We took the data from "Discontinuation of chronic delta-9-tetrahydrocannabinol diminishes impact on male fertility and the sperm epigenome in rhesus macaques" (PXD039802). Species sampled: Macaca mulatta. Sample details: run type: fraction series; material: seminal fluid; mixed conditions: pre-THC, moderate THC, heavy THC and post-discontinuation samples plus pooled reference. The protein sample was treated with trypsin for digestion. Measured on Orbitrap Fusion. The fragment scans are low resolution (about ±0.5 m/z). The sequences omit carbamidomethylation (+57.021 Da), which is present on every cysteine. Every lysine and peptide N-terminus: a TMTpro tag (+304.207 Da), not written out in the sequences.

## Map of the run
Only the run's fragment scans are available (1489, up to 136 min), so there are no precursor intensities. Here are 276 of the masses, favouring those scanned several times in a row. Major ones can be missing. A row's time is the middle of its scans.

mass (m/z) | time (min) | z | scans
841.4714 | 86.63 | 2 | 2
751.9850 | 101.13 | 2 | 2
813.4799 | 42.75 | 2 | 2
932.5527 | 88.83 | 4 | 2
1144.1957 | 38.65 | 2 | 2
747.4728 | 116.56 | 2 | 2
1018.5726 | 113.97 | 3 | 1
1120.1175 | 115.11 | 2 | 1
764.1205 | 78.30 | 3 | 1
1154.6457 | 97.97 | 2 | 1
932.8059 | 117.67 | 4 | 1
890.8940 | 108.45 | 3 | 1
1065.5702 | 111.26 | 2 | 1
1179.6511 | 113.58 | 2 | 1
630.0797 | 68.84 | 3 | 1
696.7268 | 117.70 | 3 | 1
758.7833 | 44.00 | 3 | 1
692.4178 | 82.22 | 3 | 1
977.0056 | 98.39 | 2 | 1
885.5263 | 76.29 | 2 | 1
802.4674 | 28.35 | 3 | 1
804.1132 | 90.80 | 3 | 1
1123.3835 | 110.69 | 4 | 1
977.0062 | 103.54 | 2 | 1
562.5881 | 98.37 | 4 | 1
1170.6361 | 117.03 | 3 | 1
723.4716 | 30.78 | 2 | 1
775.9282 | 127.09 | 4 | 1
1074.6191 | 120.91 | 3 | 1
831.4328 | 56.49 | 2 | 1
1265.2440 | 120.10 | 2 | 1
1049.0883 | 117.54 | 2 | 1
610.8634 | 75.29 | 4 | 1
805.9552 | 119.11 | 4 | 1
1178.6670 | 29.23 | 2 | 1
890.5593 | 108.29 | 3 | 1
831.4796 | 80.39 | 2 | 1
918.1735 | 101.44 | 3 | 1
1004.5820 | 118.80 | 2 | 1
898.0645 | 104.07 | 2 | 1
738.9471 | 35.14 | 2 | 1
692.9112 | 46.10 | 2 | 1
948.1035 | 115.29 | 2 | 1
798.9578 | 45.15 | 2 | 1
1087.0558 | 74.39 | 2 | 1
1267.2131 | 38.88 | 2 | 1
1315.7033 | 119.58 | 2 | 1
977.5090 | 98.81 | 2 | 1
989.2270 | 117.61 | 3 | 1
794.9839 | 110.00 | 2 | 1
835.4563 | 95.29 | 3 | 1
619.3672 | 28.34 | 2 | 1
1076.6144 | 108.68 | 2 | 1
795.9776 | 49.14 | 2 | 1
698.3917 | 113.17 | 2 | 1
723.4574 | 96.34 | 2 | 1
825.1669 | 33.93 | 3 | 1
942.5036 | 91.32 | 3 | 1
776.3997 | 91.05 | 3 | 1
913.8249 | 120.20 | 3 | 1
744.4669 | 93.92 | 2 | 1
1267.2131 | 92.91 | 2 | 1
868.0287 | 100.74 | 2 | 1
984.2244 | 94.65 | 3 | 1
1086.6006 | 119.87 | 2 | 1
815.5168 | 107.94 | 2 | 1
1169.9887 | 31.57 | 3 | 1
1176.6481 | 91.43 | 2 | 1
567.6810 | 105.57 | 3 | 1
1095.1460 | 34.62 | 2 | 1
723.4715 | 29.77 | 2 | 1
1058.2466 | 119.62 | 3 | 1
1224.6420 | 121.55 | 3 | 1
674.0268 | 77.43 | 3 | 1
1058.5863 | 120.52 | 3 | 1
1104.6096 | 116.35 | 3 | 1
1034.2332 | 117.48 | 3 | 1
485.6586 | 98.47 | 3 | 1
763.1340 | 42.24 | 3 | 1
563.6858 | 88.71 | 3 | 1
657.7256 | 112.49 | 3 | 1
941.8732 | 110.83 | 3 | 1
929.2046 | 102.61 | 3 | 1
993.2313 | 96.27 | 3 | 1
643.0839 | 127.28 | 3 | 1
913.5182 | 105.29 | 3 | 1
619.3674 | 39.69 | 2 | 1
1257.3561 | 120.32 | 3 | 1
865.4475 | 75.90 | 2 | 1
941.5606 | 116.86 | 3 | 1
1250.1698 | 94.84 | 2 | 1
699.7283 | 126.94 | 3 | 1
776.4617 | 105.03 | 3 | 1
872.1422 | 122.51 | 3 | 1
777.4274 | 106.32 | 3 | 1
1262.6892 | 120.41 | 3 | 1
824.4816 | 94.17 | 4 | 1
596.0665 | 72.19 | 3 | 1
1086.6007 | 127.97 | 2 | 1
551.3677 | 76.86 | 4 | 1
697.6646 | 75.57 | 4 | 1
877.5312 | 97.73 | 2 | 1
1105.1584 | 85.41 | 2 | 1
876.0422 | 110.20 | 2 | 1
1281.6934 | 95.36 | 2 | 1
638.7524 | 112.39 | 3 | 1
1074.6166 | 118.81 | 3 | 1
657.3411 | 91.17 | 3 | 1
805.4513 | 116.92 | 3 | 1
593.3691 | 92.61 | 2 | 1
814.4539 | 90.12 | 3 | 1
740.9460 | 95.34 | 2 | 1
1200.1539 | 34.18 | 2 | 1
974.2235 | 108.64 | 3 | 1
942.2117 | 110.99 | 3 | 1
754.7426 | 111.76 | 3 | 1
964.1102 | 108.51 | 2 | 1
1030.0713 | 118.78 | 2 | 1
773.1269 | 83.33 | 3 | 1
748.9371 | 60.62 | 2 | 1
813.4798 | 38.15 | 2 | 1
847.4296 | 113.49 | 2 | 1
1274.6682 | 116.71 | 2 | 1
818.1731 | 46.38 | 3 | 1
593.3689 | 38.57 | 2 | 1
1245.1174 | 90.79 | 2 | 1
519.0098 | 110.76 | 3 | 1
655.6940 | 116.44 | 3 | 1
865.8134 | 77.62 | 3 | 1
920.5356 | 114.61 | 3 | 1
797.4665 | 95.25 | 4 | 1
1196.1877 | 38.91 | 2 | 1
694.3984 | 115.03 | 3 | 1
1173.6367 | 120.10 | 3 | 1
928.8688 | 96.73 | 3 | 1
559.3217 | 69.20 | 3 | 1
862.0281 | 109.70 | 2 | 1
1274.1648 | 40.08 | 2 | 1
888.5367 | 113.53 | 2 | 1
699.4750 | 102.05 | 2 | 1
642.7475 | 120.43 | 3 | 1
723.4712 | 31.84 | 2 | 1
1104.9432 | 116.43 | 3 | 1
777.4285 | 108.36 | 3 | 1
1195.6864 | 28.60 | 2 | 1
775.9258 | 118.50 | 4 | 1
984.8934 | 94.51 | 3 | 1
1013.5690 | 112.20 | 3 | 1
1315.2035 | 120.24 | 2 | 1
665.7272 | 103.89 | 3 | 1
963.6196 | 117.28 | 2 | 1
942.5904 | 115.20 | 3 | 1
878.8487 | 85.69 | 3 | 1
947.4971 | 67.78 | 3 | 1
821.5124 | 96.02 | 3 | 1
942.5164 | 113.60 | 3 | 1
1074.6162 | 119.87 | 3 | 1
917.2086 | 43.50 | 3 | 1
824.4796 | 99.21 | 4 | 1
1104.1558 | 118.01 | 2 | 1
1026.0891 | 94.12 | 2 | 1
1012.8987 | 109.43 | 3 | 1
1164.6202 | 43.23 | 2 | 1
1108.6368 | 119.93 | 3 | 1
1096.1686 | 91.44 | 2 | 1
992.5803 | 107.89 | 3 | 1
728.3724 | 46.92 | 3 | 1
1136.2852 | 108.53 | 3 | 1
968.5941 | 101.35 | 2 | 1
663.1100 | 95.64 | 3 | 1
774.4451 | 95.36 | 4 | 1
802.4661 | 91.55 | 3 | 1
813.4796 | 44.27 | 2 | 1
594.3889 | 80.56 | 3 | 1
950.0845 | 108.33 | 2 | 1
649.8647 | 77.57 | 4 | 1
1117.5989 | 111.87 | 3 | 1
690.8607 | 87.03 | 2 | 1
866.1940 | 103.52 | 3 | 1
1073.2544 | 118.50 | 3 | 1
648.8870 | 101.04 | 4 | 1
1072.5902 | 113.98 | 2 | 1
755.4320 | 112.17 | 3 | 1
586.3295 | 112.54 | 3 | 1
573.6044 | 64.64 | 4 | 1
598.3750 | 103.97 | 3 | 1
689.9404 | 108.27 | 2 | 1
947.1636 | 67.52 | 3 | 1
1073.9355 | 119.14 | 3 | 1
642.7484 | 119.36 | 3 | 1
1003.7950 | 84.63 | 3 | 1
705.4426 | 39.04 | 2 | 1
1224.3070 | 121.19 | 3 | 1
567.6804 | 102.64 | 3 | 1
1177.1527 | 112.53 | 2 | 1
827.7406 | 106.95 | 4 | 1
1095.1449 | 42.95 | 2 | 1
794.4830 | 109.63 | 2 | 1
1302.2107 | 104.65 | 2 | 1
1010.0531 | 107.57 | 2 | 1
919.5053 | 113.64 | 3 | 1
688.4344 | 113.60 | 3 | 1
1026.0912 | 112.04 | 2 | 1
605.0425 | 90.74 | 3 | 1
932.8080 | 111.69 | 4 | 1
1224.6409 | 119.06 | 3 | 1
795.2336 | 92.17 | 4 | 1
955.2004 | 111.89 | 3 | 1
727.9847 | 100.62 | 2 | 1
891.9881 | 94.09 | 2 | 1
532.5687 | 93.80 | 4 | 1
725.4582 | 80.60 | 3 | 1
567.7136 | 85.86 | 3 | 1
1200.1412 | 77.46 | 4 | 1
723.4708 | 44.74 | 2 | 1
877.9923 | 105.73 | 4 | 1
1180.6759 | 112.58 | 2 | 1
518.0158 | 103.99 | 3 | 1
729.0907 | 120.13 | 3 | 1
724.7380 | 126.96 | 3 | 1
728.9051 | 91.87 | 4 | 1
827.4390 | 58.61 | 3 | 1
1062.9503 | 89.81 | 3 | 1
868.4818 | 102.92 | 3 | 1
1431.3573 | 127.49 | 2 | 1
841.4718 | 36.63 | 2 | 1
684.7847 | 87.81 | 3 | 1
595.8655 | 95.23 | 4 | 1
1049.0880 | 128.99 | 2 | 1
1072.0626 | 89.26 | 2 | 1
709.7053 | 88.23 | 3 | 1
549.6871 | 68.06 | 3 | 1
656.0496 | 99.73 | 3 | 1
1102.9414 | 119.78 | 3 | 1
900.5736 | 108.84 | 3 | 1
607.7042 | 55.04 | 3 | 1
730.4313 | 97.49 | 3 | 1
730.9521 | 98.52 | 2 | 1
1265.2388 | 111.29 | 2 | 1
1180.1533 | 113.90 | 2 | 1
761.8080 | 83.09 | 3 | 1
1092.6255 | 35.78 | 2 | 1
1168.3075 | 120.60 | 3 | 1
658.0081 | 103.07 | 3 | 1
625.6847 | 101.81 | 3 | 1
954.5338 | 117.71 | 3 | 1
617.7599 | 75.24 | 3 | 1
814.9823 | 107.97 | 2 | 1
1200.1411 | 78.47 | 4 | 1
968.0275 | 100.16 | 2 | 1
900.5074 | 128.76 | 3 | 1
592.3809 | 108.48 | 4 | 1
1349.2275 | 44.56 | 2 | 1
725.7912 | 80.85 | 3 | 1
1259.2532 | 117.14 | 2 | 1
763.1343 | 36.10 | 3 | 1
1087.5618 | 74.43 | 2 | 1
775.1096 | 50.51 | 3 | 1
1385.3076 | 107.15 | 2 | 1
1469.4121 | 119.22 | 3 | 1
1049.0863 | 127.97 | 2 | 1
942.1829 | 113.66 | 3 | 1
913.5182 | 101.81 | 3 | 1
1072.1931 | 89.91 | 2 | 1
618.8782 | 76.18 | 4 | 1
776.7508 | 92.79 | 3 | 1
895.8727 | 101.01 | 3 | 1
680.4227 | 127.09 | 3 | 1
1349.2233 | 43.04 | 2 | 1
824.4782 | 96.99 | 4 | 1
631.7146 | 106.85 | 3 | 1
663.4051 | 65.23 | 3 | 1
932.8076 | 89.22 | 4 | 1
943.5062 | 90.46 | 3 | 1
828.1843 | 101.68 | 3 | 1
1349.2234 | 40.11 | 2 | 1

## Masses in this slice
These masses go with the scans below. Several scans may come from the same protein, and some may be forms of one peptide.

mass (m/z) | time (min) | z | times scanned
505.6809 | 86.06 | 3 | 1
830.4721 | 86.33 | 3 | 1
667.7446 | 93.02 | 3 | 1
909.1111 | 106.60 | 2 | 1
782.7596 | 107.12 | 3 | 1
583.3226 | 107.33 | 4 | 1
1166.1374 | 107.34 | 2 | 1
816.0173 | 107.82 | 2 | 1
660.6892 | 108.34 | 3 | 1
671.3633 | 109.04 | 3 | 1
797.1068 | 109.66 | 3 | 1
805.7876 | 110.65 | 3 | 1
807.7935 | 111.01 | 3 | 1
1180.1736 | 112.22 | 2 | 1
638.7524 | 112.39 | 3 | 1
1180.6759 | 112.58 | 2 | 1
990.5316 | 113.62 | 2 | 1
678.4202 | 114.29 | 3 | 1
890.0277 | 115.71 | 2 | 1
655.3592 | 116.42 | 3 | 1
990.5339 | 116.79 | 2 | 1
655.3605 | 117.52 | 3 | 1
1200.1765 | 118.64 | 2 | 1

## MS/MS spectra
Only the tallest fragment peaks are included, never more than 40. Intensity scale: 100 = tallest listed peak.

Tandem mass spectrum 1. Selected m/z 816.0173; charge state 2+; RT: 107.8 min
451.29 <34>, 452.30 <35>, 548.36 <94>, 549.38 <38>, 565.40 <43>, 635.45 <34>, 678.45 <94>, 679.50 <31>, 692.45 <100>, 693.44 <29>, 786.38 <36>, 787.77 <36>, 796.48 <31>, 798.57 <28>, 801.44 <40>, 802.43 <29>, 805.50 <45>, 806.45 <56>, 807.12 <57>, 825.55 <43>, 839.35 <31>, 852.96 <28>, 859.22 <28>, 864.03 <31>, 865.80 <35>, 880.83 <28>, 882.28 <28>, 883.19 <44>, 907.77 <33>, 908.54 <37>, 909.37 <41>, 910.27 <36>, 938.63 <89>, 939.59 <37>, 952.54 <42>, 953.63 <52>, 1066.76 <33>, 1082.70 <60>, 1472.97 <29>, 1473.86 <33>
Peak annotations: 451.29 y1, 548.36 y2, 635.45 y3, 692.45 y4, 805.50 y5, 952.54 y6, 452.30 b1, 565.40 b2, 678.45 b3, 825.55 b4, 938.63 b5, 1082.70 b7, 806.45 prec-H2O²⁺, 549.38 y2 isotope, 679.50 b3 isotope, 693.44 y4 isotope, 939.59 b5 isotope
Interpretation: FLIFLGSPK via the M+1 peak (prob. 99%)

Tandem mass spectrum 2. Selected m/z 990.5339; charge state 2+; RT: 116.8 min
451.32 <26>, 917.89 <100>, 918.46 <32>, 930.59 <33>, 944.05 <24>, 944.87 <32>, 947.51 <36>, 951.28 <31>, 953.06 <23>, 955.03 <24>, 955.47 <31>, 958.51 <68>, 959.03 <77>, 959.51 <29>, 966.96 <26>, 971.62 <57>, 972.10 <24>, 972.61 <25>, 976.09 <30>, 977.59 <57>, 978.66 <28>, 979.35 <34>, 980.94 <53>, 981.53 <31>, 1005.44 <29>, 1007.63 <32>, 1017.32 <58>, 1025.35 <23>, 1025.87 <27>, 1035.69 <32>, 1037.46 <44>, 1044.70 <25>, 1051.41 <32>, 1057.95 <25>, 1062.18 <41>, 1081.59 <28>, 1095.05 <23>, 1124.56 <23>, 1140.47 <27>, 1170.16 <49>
Peak annotations: 451.32 y1, 1140.47 y8, 955.47 b4, 981.53 prec-H2O²⁺
Interpretation: W(ox)FWDLATGTMK (prob. 25%); alternatively WFW(ox)DLATGTMK (prob. 25%); alternatively FLSVDNGSSRTLHSR (prob. 10%); alternatively WFWDLATGTM(ox)K (prob. 5%)

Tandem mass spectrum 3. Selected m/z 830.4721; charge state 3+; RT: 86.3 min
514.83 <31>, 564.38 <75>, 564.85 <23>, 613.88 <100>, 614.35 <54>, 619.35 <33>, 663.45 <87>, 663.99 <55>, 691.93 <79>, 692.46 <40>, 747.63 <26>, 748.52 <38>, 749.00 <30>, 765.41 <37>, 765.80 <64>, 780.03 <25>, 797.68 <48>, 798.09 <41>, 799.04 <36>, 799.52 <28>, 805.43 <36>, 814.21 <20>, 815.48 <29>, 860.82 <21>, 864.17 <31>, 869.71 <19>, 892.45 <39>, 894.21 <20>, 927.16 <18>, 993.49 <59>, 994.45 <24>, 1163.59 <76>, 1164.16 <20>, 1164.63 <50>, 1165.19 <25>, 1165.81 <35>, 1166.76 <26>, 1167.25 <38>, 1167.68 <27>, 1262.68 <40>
Peak annotations: 619.35 y6, 805.43 y7, 892.45 y8, 993.49 y9, 1163.59 y11, 1262.68 y12, 514.83 b4²⁺, 564.38 b5²⁺, 613.88 b6²⁺, 663.45 b7²⁺, 691.93 b8²⁺, 748.52 b9²⁺, 994.45 y9 isotope
Interpretation: KGAYVVVGITSWGVGCAR via the M+1 peak (prob. 99%)

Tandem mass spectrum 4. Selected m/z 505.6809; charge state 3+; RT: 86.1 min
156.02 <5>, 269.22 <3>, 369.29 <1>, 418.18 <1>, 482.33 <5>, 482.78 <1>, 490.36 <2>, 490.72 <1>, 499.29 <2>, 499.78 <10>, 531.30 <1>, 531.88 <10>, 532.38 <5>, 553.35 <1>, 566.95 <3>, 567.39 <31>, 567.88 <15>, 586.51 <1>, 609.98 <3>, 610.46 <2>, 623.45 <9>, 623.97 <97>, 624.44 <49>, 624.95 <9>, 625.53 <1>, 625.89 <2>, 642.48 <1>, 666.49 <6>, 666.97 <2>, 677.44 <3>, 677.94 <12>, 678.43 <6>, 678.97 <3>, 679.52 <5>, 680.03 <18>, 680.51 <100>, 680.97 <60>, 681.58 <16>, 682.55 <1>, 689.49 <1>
Peak annotations: 156.02 y1, 269.22 y2, 482.33 b3²⁺, 531.88 b4²⁺, 567.39 b5²⁺, 623.97 b6²⁺, 680.51 b7²⁺, 499.78 prec-H2O³⁺
Interpretation: KLLVALLH (prob. 99%)

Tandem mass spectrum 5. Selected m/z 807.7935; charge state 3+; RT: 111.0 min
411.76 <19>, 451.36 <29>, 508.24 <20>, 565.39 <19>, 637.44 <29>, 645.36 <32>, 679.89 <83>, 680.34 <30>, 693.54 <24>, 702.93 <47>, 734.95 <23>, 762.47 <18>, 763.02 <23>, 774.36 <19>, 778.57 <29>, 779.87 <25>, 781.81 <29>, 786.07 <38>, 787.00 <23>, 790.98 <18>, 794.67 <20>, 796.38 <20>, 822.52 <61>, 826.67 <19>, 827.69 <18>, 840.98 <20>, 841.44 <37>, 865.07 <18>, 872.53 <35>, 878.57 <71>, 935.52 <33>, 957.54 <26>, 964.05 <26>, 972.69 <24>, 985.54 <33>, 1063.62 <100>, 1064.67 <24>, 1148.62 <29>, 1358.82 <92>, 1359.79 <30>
Peak annotations: 508.24 y4, 645.36 y5, 872.53 y7, 985.54 y8, 1148.62 y9, 1358.82 y11, 679.89 y11²⁺, 865.07 y14²⁺, 565.39 b2, 693.54 b3, 822.52 b4, 411.76 b4²⁺, 935.52 b5, 1063.62 b6, 637.44 b8²⁺, 957.54 b13²⁺, 1064.67 b6 isotope, 1359.79 y11 isotope
Interpretation: LFQELQPLYLNLHAYVR (prob. 99%)

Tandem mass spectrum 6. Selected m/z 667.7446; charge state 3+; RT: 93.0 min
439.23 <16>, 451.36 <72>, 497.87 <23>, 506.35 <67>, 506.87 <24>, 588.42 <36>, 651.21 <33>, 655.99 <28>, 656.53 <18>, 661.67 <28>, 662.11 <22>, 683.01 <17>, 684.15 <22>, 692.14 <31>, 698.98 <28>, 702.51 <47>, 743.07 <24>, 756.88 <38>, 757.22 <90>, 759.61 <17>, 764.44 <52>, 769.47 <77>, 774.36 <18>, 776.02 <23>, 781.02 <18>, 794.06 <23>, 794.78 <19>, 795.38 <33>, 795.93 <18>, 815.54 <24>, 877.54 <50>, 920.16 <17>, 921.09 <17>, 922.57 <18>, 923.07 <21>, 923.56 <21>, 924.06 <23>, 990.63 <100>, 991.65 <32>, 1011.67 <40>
Peak annotations: 451.36 y1, 588.42 y2, 702.51 y3, 815.54 y4, 1011.67 y6, 506.35 y6²⁺, 764.44 b4, 877.54 b5, 990.63 b6, 776.02 b11²⁺, 662.11 prec-H2O³⁺, 991.65 b6 isotope
Interpretation: MISQLLPVLNHK (prob. 99%)

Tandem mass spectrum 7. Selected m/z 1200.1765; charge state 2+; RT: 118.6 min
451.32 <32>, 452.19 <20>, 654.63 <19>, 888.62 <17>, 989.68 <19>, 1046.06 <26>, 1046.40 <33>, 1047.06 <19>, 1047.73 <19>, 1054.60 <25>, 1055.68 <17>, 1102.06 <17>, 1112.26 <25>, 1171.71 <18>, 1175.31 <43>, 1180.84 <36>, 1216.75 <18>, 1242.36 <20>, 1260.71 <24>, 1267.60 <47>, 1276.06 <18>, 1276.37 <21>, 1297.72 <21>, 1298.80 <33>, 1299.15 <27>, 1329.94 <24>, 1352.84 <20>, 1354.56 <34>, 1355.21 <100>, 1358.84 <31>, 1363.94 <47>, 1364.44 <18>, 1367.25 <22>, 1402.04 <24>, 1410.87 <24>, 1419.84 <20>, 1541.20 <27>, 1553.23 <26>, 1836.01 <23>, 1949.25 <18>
Peak annotations: 451.32 y1, 989.68 y6, 1363.94 y9, 1410.87 b9, 1836.01 b13, 1949.25 b14
Interpretation: FICPLTGMWPINTLK (prob. 90%)

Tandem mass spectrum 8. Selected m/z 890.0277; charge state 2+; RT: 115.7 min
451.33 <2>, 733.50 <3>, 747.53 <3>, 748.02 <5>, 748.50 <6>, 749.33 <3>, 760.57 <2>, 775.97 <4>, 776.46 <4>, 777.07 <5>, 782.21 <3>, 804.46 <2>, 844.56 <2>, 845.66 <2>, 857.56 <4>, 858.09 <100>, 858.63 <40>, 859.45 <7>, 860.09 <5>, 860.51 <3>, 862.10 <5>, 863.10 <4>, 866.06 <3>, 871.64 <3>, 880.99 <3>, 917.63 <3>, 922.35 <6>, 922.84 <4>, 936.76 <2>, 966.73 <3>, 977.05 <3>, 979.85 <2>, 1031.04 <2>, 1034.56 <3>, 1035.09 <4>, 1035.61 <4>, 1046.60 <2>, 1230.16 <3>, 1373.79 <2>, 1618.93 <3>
Peak annotations: 1046.60 y8, 1373.79 y11, 733.50 b4, 804.46 b5, 917.63 b6, 776.46 a5, 880.99 prec-H2O²⁺
Interpretation: TLTLALIWQLM(ox)R (prob. 90%)

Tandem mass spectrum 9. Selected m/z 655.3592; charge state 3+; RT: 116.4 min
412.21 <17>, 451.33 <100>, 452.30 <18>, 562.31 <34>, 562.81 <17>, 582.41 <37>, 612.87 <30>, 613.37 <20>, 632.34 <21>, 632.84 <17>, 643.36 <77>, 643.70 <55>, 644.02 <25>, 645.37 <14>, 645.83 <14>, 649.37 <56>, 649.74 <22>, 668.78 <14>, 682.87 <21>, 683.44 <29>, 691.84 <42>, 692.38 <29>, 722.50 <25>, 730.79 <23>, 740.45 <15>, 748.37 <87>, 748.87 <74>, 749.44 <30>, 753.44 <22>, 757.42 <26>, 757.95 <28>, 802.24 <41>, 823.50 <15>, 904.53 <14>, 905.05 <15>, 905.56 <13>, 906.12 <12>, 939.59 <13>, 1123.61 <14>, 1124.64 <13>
Peak annotations: 451.33 y1, 582.41 y2, 683.44 y3, 740.45 y4, 939.59 b4, 1123.61 b6, 562.31 b6²⁺, 612.87 b7²⁺, 691.84 b9²⁺, 757.42 b10²⁺, 722.50 y4-H2O, 632.34 b8-H2O²⁺, 682.87 b9-H2O²⁺, 748.37 b10-H2O²⁺, 649.37 prec-H2O³⁺, 452.30 y1 isotope
Interpretation: WFWDLATGTMK (prob. 99%)

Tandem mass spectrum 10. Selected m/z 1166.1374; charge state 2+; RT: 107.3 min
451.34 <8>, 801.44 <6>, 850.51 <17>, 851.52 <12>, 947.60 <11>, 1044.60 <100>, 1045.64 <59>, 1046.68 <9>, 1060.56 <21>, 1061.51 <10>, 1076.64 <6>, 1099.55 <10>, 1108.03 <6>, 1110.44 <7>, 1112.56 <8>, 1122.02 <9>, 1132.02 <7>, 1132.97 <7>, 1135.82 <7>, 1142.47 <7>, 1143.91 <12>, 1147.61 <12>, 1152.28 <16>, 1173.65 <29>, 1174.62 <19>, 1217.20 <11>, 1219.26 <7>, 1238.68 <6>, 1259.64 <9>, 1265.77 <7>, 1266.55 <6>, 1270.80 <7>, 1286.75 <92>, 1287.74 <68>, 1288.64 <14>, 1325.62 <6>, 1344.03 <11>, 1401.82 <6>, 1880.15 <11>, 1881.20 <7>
Peak annotations: 451.34 y1, 850.51 y4, 947.60 y5, 1044.60 y6, 1270.80 y8, 1401.82 y9, 801.44 b3, 1060.56 b5, 1173.65 b6, 1286.75 b7, 1880.15 b12, 851.52 y4 isotope, 1045.64 y6 isotope, 1061.51 b5 isotope, 1174.62 b6 isotope, 1287.74 b7 isotope, 1881.20 b12 isotope
Interpretation: FWYQMILPPHFDK via the M+1 peak (prob. 98%)

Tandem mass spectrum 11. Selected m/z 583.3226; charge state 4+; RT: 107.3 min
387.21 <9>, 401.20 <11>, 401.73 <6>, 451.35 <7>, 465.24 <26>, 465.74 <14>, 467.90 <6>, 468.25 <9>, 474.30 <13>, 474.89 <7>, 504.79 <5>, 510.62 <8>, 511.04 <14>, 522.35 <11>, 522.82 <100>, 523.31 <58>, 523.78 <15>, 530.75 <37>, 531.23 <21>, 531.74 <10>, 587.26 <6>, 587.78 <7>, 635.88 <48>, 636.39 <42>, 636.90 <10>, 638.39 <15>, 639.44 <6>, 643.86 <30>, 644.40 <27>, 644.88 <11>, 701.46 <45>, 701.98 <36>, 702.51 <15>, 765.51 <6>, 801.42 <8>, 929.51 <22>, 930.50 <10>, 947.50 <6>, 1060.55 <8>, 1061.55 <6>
Peak annotations: 451.35 y1, 947.50 y5, 474.30 y5²⁺, 522.82 y6²⁺, 635.88 y8²⁺, 701.46 y9²⁺, 468.25 y9³⁺, 765.51 y10²⁺, 638.39 b2, 801.42 b3, 929.51 b4, 1060.55 b5, 530.75 b5²⁺, 587.26 b6²⁺, 643.86 b7²⁺, 639.44 b2 isotope, 930.50 b4 isotope, 1061.55 b5 isotope
Interpretation: FWYQMILPPHFDK (prob. 99%)

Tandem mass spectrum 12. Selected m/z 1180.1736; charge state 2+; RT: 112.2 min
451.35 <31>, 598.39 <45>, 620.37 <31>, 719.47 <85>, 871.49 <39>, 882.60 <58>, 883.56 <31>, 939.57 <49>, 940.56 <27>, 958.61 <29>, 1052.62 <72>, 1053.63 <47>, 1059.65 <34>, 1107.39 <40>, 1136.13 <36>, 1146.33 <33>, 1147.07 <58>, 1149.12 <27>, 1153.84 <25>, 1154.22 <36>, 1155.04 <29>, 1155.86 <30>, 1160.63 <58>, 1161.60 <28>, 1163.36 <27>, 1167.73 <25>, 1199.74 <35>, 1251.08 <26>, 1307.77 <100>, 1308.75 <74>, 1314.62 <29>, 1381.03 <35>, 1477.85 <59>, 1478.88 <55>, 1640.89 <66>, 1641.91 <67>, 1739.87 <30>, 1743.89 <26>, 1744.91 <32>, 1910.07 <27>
Peak annotations: 451.35 y1, 598.39 y2, 871.49 y5, 958.61 y6, 1059.65 y7, 1160.63 y8, 1307.77 y9, 1477.85 y11, 1640.89 y12, 1739.87 y13, 620.37 b3, 719.47 b4, 882.60 b5, 939.57 b6, 1052.62 b7, 1199.74 b8, 1743.89 b14-H2O, 883.56 b5 isotope, 1053.63 b7 isotope, 1161.60 y8 isotope, 1308.75 y9 isotope, 1478.88 y11 isotope, 1641.91 y12 isotope
Interpretation: TTLVYGIFTTSSSVFK (prob. 99%)

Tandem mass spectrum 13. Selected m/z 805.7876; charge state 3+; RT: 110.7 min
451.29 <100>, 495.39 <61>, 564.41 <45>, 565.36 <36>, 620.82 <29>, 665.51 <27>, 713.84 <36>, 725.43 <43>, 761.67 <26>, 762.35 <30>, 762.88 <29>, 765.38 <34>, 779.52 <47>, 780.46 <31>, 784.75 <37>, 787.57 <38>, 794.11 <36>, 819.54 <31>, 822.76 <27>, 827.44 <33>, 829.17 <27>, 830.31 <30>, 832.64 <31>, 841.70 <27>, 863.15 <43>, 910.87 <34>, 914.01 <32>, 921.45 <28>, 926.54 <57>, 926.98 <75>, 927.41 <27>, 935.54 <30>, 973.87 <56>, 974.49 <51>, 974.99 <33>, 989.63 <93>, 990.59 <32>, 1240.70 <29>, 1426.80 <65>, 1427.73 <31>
Compared with scan 7, this peptide measures about 16.00 Da heavier. Shared peaks include scan 7's y1 and y6. Moved by the same mass: scan 7's b9 to 1426.80.
Peak annotations: 451.29 y1, 564.41 y2, 665.51 y3, 779.52 y4, 989.63 y6, 495.39 y6²⁺, 725.43 b3, 935.54 b5, 1240.70 b8, 620.82 b8²⁺, 1426.80 b9, 713.84 b9²⁺, 762.35 b10²⁺, 990.59 y6 isotope, 1427.73 b9 isotope
Interpretation: FICPLTGM(ox)WPINTLK (prob. 99%)

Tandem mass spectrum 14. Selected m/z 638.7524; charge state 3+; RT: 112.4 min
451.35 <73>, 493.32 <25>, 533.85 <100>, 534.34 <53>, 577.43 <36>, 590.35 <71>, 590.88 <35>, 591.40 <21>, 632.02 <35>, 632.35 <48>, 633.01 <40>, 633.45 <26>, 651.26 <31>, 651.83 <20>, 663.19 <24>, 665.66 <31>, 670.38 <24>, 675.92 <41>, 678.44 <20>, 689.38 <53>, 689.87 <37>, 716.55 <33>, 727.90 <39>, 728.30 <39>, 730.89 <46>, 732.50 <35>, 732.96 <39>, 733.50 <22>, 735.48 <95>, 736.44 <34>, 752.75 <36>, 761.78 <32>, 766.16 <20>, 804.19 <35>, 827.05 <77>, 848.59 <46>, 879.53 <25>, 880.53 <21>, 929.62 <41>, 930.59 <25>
Peak annotations: 451.35 y1, 678.44 y3, 735.48 y4, 848.59 y5, 493.32 y6²⁺, 929.62 b6, 533.85 b7²⁺, 590.35 b8²⁺, 675.92 b10²⁺, 732.96 b11²⁺, 633.01 prec-H2O³⁺, 736.44 y4 isotope, 930.59 b6 isotope
Interpretation: ILATILHLGNLK (prob. 99%)

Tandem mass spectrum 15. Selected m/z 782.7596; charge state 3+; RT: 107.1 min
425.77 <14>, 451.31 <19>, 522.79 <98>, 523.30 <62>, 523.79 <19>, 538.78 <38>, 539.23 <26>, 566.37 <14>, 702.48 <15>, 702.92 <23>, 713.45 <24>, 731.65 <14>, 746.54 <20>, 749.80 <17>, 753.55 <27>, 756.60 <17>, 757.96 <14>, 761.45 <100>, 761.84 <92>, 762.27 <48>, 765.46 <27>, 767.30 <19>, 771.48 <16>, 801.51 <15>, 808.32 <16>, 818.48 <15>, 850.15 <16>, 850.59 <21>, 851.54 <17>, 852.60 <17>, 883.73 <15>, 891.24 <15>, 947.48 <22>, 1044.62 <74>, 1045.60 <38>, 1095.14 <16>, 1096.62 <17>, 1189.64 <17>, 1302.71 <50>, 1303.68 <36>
Against scan 11, this peptide measures about 16.00 Da heavier. The peaks in common include that scan's b3, y1, y5 and y6²⁺. Moved by the same mass, divided by the ion's charge: that scan's b5²⁺ to 538.78.
Peak annotations: 451.31 y1, 566.37 y2, 713.45 y3, 850.59 y4, 425.77 y4²⁺, 947.48 y5, 1044.62 y6, 522.79 y6²⁺, 801.51 b3, 538.78 b5²⁺, 1189.64 b6, 1302.71 b7, 891.24 b11²⁺, 1045.60 y6 isotope, 1303.68 b7 isotope
Interpretation: FWYQM(ox)ILPPHFDK (prob. 99%)

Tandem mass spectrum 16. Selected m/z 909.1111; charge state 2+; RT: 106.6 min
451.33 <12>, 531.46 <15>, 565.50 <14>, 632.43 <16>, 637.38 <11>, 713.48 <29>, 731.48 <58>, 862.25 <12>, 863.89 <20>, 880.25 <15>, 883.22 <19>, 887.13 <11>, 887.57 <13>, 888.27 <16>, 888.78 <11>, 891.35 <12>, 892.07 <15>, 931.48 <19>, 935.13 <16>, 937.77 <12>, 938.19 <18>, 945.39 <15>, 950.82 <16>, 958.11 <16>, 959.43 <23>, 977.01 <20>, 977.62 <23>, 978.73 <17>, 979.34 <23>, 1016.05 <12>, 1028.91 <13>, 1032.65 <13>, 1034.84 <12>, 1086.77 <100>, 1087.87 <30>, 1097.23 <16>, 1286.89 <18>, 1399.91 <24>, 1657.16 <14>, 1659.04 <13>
Peak annotations: 451.33 y1, 565.50 y2, 1086.77 y7, 1286.89 y9, 1399.91 y10, 531.46 b2, 632.43 b3, 731.48 b4, 713.48 b4-H2O, 1087.87 y7 isotope
Interpretation: IITVPVVLLNK (prob. 99%)

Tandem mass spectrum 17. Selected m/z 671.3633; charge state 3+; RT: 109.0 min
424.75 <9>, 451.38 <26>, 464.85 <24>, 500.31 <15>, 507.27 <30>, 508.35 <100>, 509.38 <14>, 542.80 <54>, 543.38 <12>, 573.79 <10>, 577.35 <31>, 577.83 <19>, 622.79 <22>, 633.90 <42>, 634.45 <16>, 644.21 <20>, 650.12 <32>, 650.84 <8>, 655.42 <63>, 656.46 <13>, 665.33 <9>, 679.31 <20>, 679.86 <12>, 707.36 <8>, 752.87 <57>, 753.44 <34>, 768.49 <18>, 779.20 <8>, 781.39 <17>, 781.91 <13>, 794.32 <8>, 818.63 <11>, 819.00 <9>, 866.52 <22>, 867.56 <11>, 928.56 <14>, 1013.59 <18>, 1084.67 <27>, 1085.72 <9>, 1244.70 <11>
Peak annotations: 451.38 y1, 508.35 y2, 655.42 y3, 768.49 y4, 928.56 y5, 464.85 y5²⁺, 500.31 y6²⁺, 573.79 y7²⁺, 866.52 b5, 1013.59 b6, 1084.67 b7, 542.80 b7²⁺, 1244.70 b8, 622.79 b8²⁺, 679.31 b9²⁺, 752.87 b10²⁺, 781.39 b11²⁺, 507.27 b6²⁺ or a2, 509.38 y2 isotope, 656.46 y3 isotope, 867.56 b5 isotope, 1085.72 b7 isotope
Interpretation: MVMTVFACLM(ox)GK (prob. 99%)

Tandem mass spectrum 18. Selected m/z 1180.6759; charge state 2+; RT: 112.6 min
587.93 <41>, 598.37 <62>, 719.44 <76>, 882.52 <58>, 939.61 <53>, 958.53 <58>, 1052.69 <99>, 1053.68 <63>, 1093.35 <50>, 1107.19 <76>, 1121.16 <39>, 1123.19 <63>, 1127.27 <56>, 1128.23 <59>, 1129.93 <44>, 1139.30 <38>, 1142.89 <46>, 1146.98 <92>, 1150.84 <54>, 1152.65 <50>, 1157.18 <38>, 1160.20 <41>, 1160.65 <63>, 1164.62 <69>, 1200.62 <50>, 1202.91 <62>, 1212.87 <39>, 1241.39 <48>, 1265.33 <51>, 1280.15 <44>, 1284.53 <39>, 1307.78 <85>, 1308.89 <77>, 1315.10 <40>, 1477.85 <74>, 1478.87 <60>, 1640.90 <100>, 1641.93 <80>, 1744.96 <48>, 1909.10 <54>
Peak annotations: 598.37 y2, 958.53 y6, 1160.65 y8, 1307.78 y9, 1477.85 y11, 1640.90 y12, 719.44 b4, 882.52 b5, 939.61 b6, 1052.69 b7, 1909.10 b15, 1053.68 b7 isotope, 1308.89 y9 isotope, 1478.87 y11 isotope, 1641.93 y12 isotope
Interpretation: TTLVYGIFTTSSSVFK via the M+1 peak (prob. 99%)

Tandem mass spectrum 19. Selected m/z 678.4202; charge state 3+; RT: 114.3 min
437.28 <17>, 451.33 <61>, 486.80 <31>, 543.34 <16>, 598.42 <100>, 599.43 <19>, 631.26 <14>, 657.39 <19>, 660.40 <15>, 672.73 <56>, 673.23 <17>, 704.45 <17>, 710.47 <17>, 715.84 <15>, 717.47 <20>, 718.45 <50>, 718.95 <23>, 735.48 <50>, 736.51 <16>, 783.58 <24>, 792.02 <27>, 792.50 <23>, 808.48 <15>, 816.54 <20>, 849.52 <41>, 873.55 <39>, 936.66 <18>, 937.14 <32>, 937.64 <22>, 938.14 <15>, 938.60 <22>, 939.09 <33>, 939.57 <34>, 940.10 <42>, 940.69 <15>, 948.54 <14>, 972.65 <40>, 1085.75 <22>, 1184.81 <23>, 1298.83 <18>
Peak annotations: 451.33 y1, 598.42 y2, 735.48 y3, 849.52 y4, 948.54 y5, 715.84 y10²⁺, 808.48 y12²⁺, 717.47 b4, 816.54 b5, 873.55 b6, 437.28 b6²⁺, 972.65 b7, 486.80 b7²⁺, 1085.75 b8, 543.34 b8²⁺, 1184.81 b9, 1298.83 b10, 718.45 b11²⁺, 792.02 b12²⁺, 672.73 prec-H2O³⁺, 599.43 y2 isotope, 736.51 y3 isotope
Interpretation: IGELVGVLVNHFK (prob. 99%)

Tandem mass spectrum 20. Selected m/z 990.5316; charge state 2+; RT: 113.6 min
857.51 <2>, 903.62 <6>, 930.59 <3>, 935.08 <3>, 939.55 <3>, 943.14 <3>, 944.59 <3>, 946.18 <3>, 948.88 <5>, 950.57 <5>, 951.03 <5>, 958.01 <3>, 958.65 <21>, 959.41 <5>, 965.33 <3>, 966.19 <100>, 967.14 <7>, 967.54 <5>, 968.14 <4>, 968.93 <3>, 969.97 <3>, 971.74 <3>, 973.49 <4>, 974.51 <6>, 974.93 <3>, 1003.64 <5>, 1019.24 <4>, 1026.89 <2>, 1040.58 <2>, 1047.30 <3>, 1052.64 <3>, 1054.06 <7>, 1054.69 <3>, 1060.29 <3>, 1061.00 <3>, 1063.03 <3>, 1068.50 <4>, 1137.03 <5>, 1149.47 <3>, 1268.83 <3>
Peak annotations: 857.51 y5, 939.55 b4, 1052.64 b5
Interpretation: WFWDLATGTM(ox)K (prob. 90%)

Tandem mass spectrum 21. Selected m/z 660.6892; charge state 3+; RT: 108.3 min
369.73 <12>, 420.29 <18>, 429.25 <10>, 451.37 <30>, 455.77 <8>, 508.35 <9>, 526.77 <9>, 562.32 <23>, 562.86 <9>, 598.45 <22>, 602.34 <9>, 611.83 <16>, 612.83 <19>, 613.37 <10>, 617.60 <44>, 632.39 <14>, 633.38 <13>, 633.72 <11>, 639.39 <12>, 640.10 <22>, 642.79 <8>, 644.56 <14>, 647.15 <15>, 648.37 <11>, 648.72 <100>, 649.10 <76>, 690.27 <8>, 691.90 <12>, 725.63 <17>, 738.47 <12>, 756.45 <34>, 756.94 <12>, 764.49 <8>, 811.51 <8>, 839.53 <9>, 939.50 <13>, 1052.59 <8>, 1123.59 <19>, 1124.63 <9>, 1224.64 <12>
Compared with scan 9, the neutral mass is about 15.99 Da heavier. Recurring here: scan 9's b4, b6, b6²⁺, b7²⁺, b9²⁺ and y1. Shifted by that mass: scan 9's y2 to 598.45, y4 to 756.45.
Peak annotations: 451.37 y1, 598.45 y2, 756.45 y4, 429.25 y5²⁺, 939.50 b4, 1052.59 b5, 526.77 b5²⁺, 1123.59 b6, 562.32 b6²⁺, 1224.64 b7, 612.83 b7²⁺, 691.90 b9²⁺, 738.47 y4-H2O, 839.53 y5-H2O, 420.29 y5-H2O²⁺, 455.77 y6-H2O²⁺, 632.39 b8-H2O²⁺, 1124.63 b6 isotope
Interpretation: WFWDLATGTM(ox)K (prob. 99%)

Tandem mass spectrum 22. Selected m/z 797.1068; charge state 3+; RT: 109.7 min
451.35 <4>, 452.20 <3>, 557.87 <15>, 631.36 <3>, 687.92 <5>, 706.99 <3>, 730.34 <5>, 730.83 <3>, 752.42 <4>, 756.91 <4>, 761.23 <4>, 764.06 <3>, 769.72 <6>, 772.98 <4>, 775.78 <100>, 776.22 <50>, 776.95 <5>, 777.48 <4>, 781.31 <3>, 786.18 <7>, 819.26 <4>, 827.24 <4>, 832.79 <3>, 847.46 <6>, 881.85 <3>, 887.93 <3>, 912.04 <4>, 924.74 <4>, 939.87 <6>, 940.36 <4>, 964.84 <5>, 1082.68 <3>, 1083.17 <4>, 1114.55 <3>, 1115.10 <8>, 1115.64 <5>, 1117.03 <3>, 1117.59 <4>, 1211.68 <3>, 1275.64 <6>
Peak annotations: 1275.64 y11, 777.48 y13²⁺, 1114.55 b4, 557.87 b4²⁺, 912.04 b10²⁺
Interpretation: KVYDFLSTFITSGM(ox)R (prob. 90%)

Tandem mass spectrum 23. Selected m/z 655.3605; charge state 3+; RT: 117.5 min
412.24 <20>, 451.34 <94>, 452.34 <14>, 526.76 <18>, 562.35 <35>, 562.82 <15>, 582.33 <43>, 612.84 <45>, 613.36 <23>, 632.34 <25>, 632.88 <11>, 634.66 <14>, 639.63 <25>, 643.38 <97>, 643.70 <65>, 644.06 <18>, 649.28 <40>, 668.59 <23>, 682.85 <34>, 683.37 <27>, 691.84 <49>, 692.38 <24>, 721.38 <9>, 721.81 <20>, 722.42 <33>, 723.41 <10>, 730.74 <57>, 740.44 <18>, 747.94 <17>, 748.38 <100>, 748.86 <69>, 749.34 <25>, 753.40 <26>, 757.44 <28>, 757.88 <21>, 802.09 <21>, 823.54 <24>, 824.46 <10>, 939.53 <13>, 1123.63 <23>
The same precursor as scan 9. Shared peaks include that scan's b6²⁺, b7²⁺, b9²⁺, b10²⁺, y1, y2, y3 and y4.
Peak annotations: 451.34 y1, 582.33 y2, 683.37 y3, 740.44 y4, 939.53 b4, 526.76 b5²⁺, 1123.63 b6, 562.35 b6²⁺, 612.84 b7²⁺, 691.84 b9²⁺, 757.44 b10²⁺, 632.34 b8-H2O²⁺, 682.85 b9-H2O²⁺, 748.38 b10-H2O²⁺, 649.28 prec-H2O³⁺, 452.34 y1 isotope
Interpretation: WFWDLATGTMK (prob. 99%)

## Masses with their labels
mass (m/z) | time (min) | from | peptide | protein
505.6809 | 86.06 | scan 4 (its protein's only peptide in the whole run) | KLLVALLH | ANXA13 (rests on one peptide)
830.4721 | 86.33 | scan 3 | KGAYVVVGITSWGVGCAR via the M+1 peak | ACR
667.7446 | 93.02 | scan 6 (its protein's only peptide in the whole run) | MISQLLPVLNHK | TCN2 (rests on one peptide)
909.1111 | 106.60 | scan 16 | IITVPVVLLNK | DPP4
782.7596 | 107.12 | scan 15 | FWYQM(ox)ILPPHFDK | DPP4
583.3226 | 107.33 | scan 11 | FWYQMILPPHFDK | DPP4
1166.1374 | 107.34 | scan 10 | FWYQMILPPHFDK via the M+1 peak | DPP4
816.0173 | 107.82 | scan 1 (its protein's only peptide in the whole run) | FLIFLGSPK via the M+1 peak | HPSE (rests on one peptide)
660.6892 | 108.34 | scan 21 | WFWDLATGTM(ox)K | Hemopexin (G7NE15)
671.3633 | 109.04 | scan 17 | MVMTVFACLM(ox)GK | LCP1
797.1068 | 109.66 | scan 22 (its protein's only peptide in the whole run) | KVYDFLSTFITSGM(ox)R | PLTP (rests on one peptide)
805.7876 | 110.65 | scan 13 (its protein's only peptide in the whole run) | FICPLTGM(ox)WPINTLK | APOH (rests on one peptide)
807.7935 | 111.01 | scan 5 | LFQELQPLYLNLHAYVR | ACE
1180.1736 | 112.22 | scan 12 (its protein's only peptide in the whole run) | TTLVYGIFTTSSSVFK | SEMA3C (rests on one peptide)
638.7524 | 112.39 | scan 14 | ILATILHLGNLK | MYO1D
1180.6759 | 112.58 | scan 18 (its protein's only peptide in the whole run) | TTLVYGIFTTSSSVFK via the M+1 peak | SEMA3C (rests on one peptide)
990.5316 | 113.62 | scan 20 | WFWDLATGTM(ox)K | Hemopexin (G7NE15)
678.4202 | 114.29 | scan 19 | IGELVGVLVNHFK | MYO1D
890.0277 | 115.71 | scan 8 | TLTLALIWQLM(ox)R | LCP1
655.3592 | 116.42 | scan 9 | WFWDLATGTMK | Hemopexin (G7NE15)
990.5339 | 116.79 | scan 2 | W(ox)FWDLATGTMK (only a guess) | Hemopexin (G7NE15), if the peptide is right
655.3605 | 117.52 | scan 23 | WFWDLATGTMK | Hemopexin (G7NE15)
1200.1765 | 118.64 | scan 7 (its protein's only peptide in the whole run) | FICPLTGMWPINTLK | APOH (rests on one peptide)

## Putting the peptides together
- Scans 8 and 17: 2 peptides of Lymphocyte cytosolic protein 1 (LCP1, F7HQU5). These scans cover residues 498-509 and 620-631 of its 636 residues.
- Scans 10, 11, 15 and 16: 2 peptides of Dipeptidyl peptidase 4 (DPP4, F6VRB0). These scans cover residues 20-30 and 524-536 of its 766 residues.
- Scans 14 and 19: 2 peptides of Unconventional myosin-Id (MYO1D, F7GTU3). These scans cover residues 270-281 and 942-954 of its 1006 residues.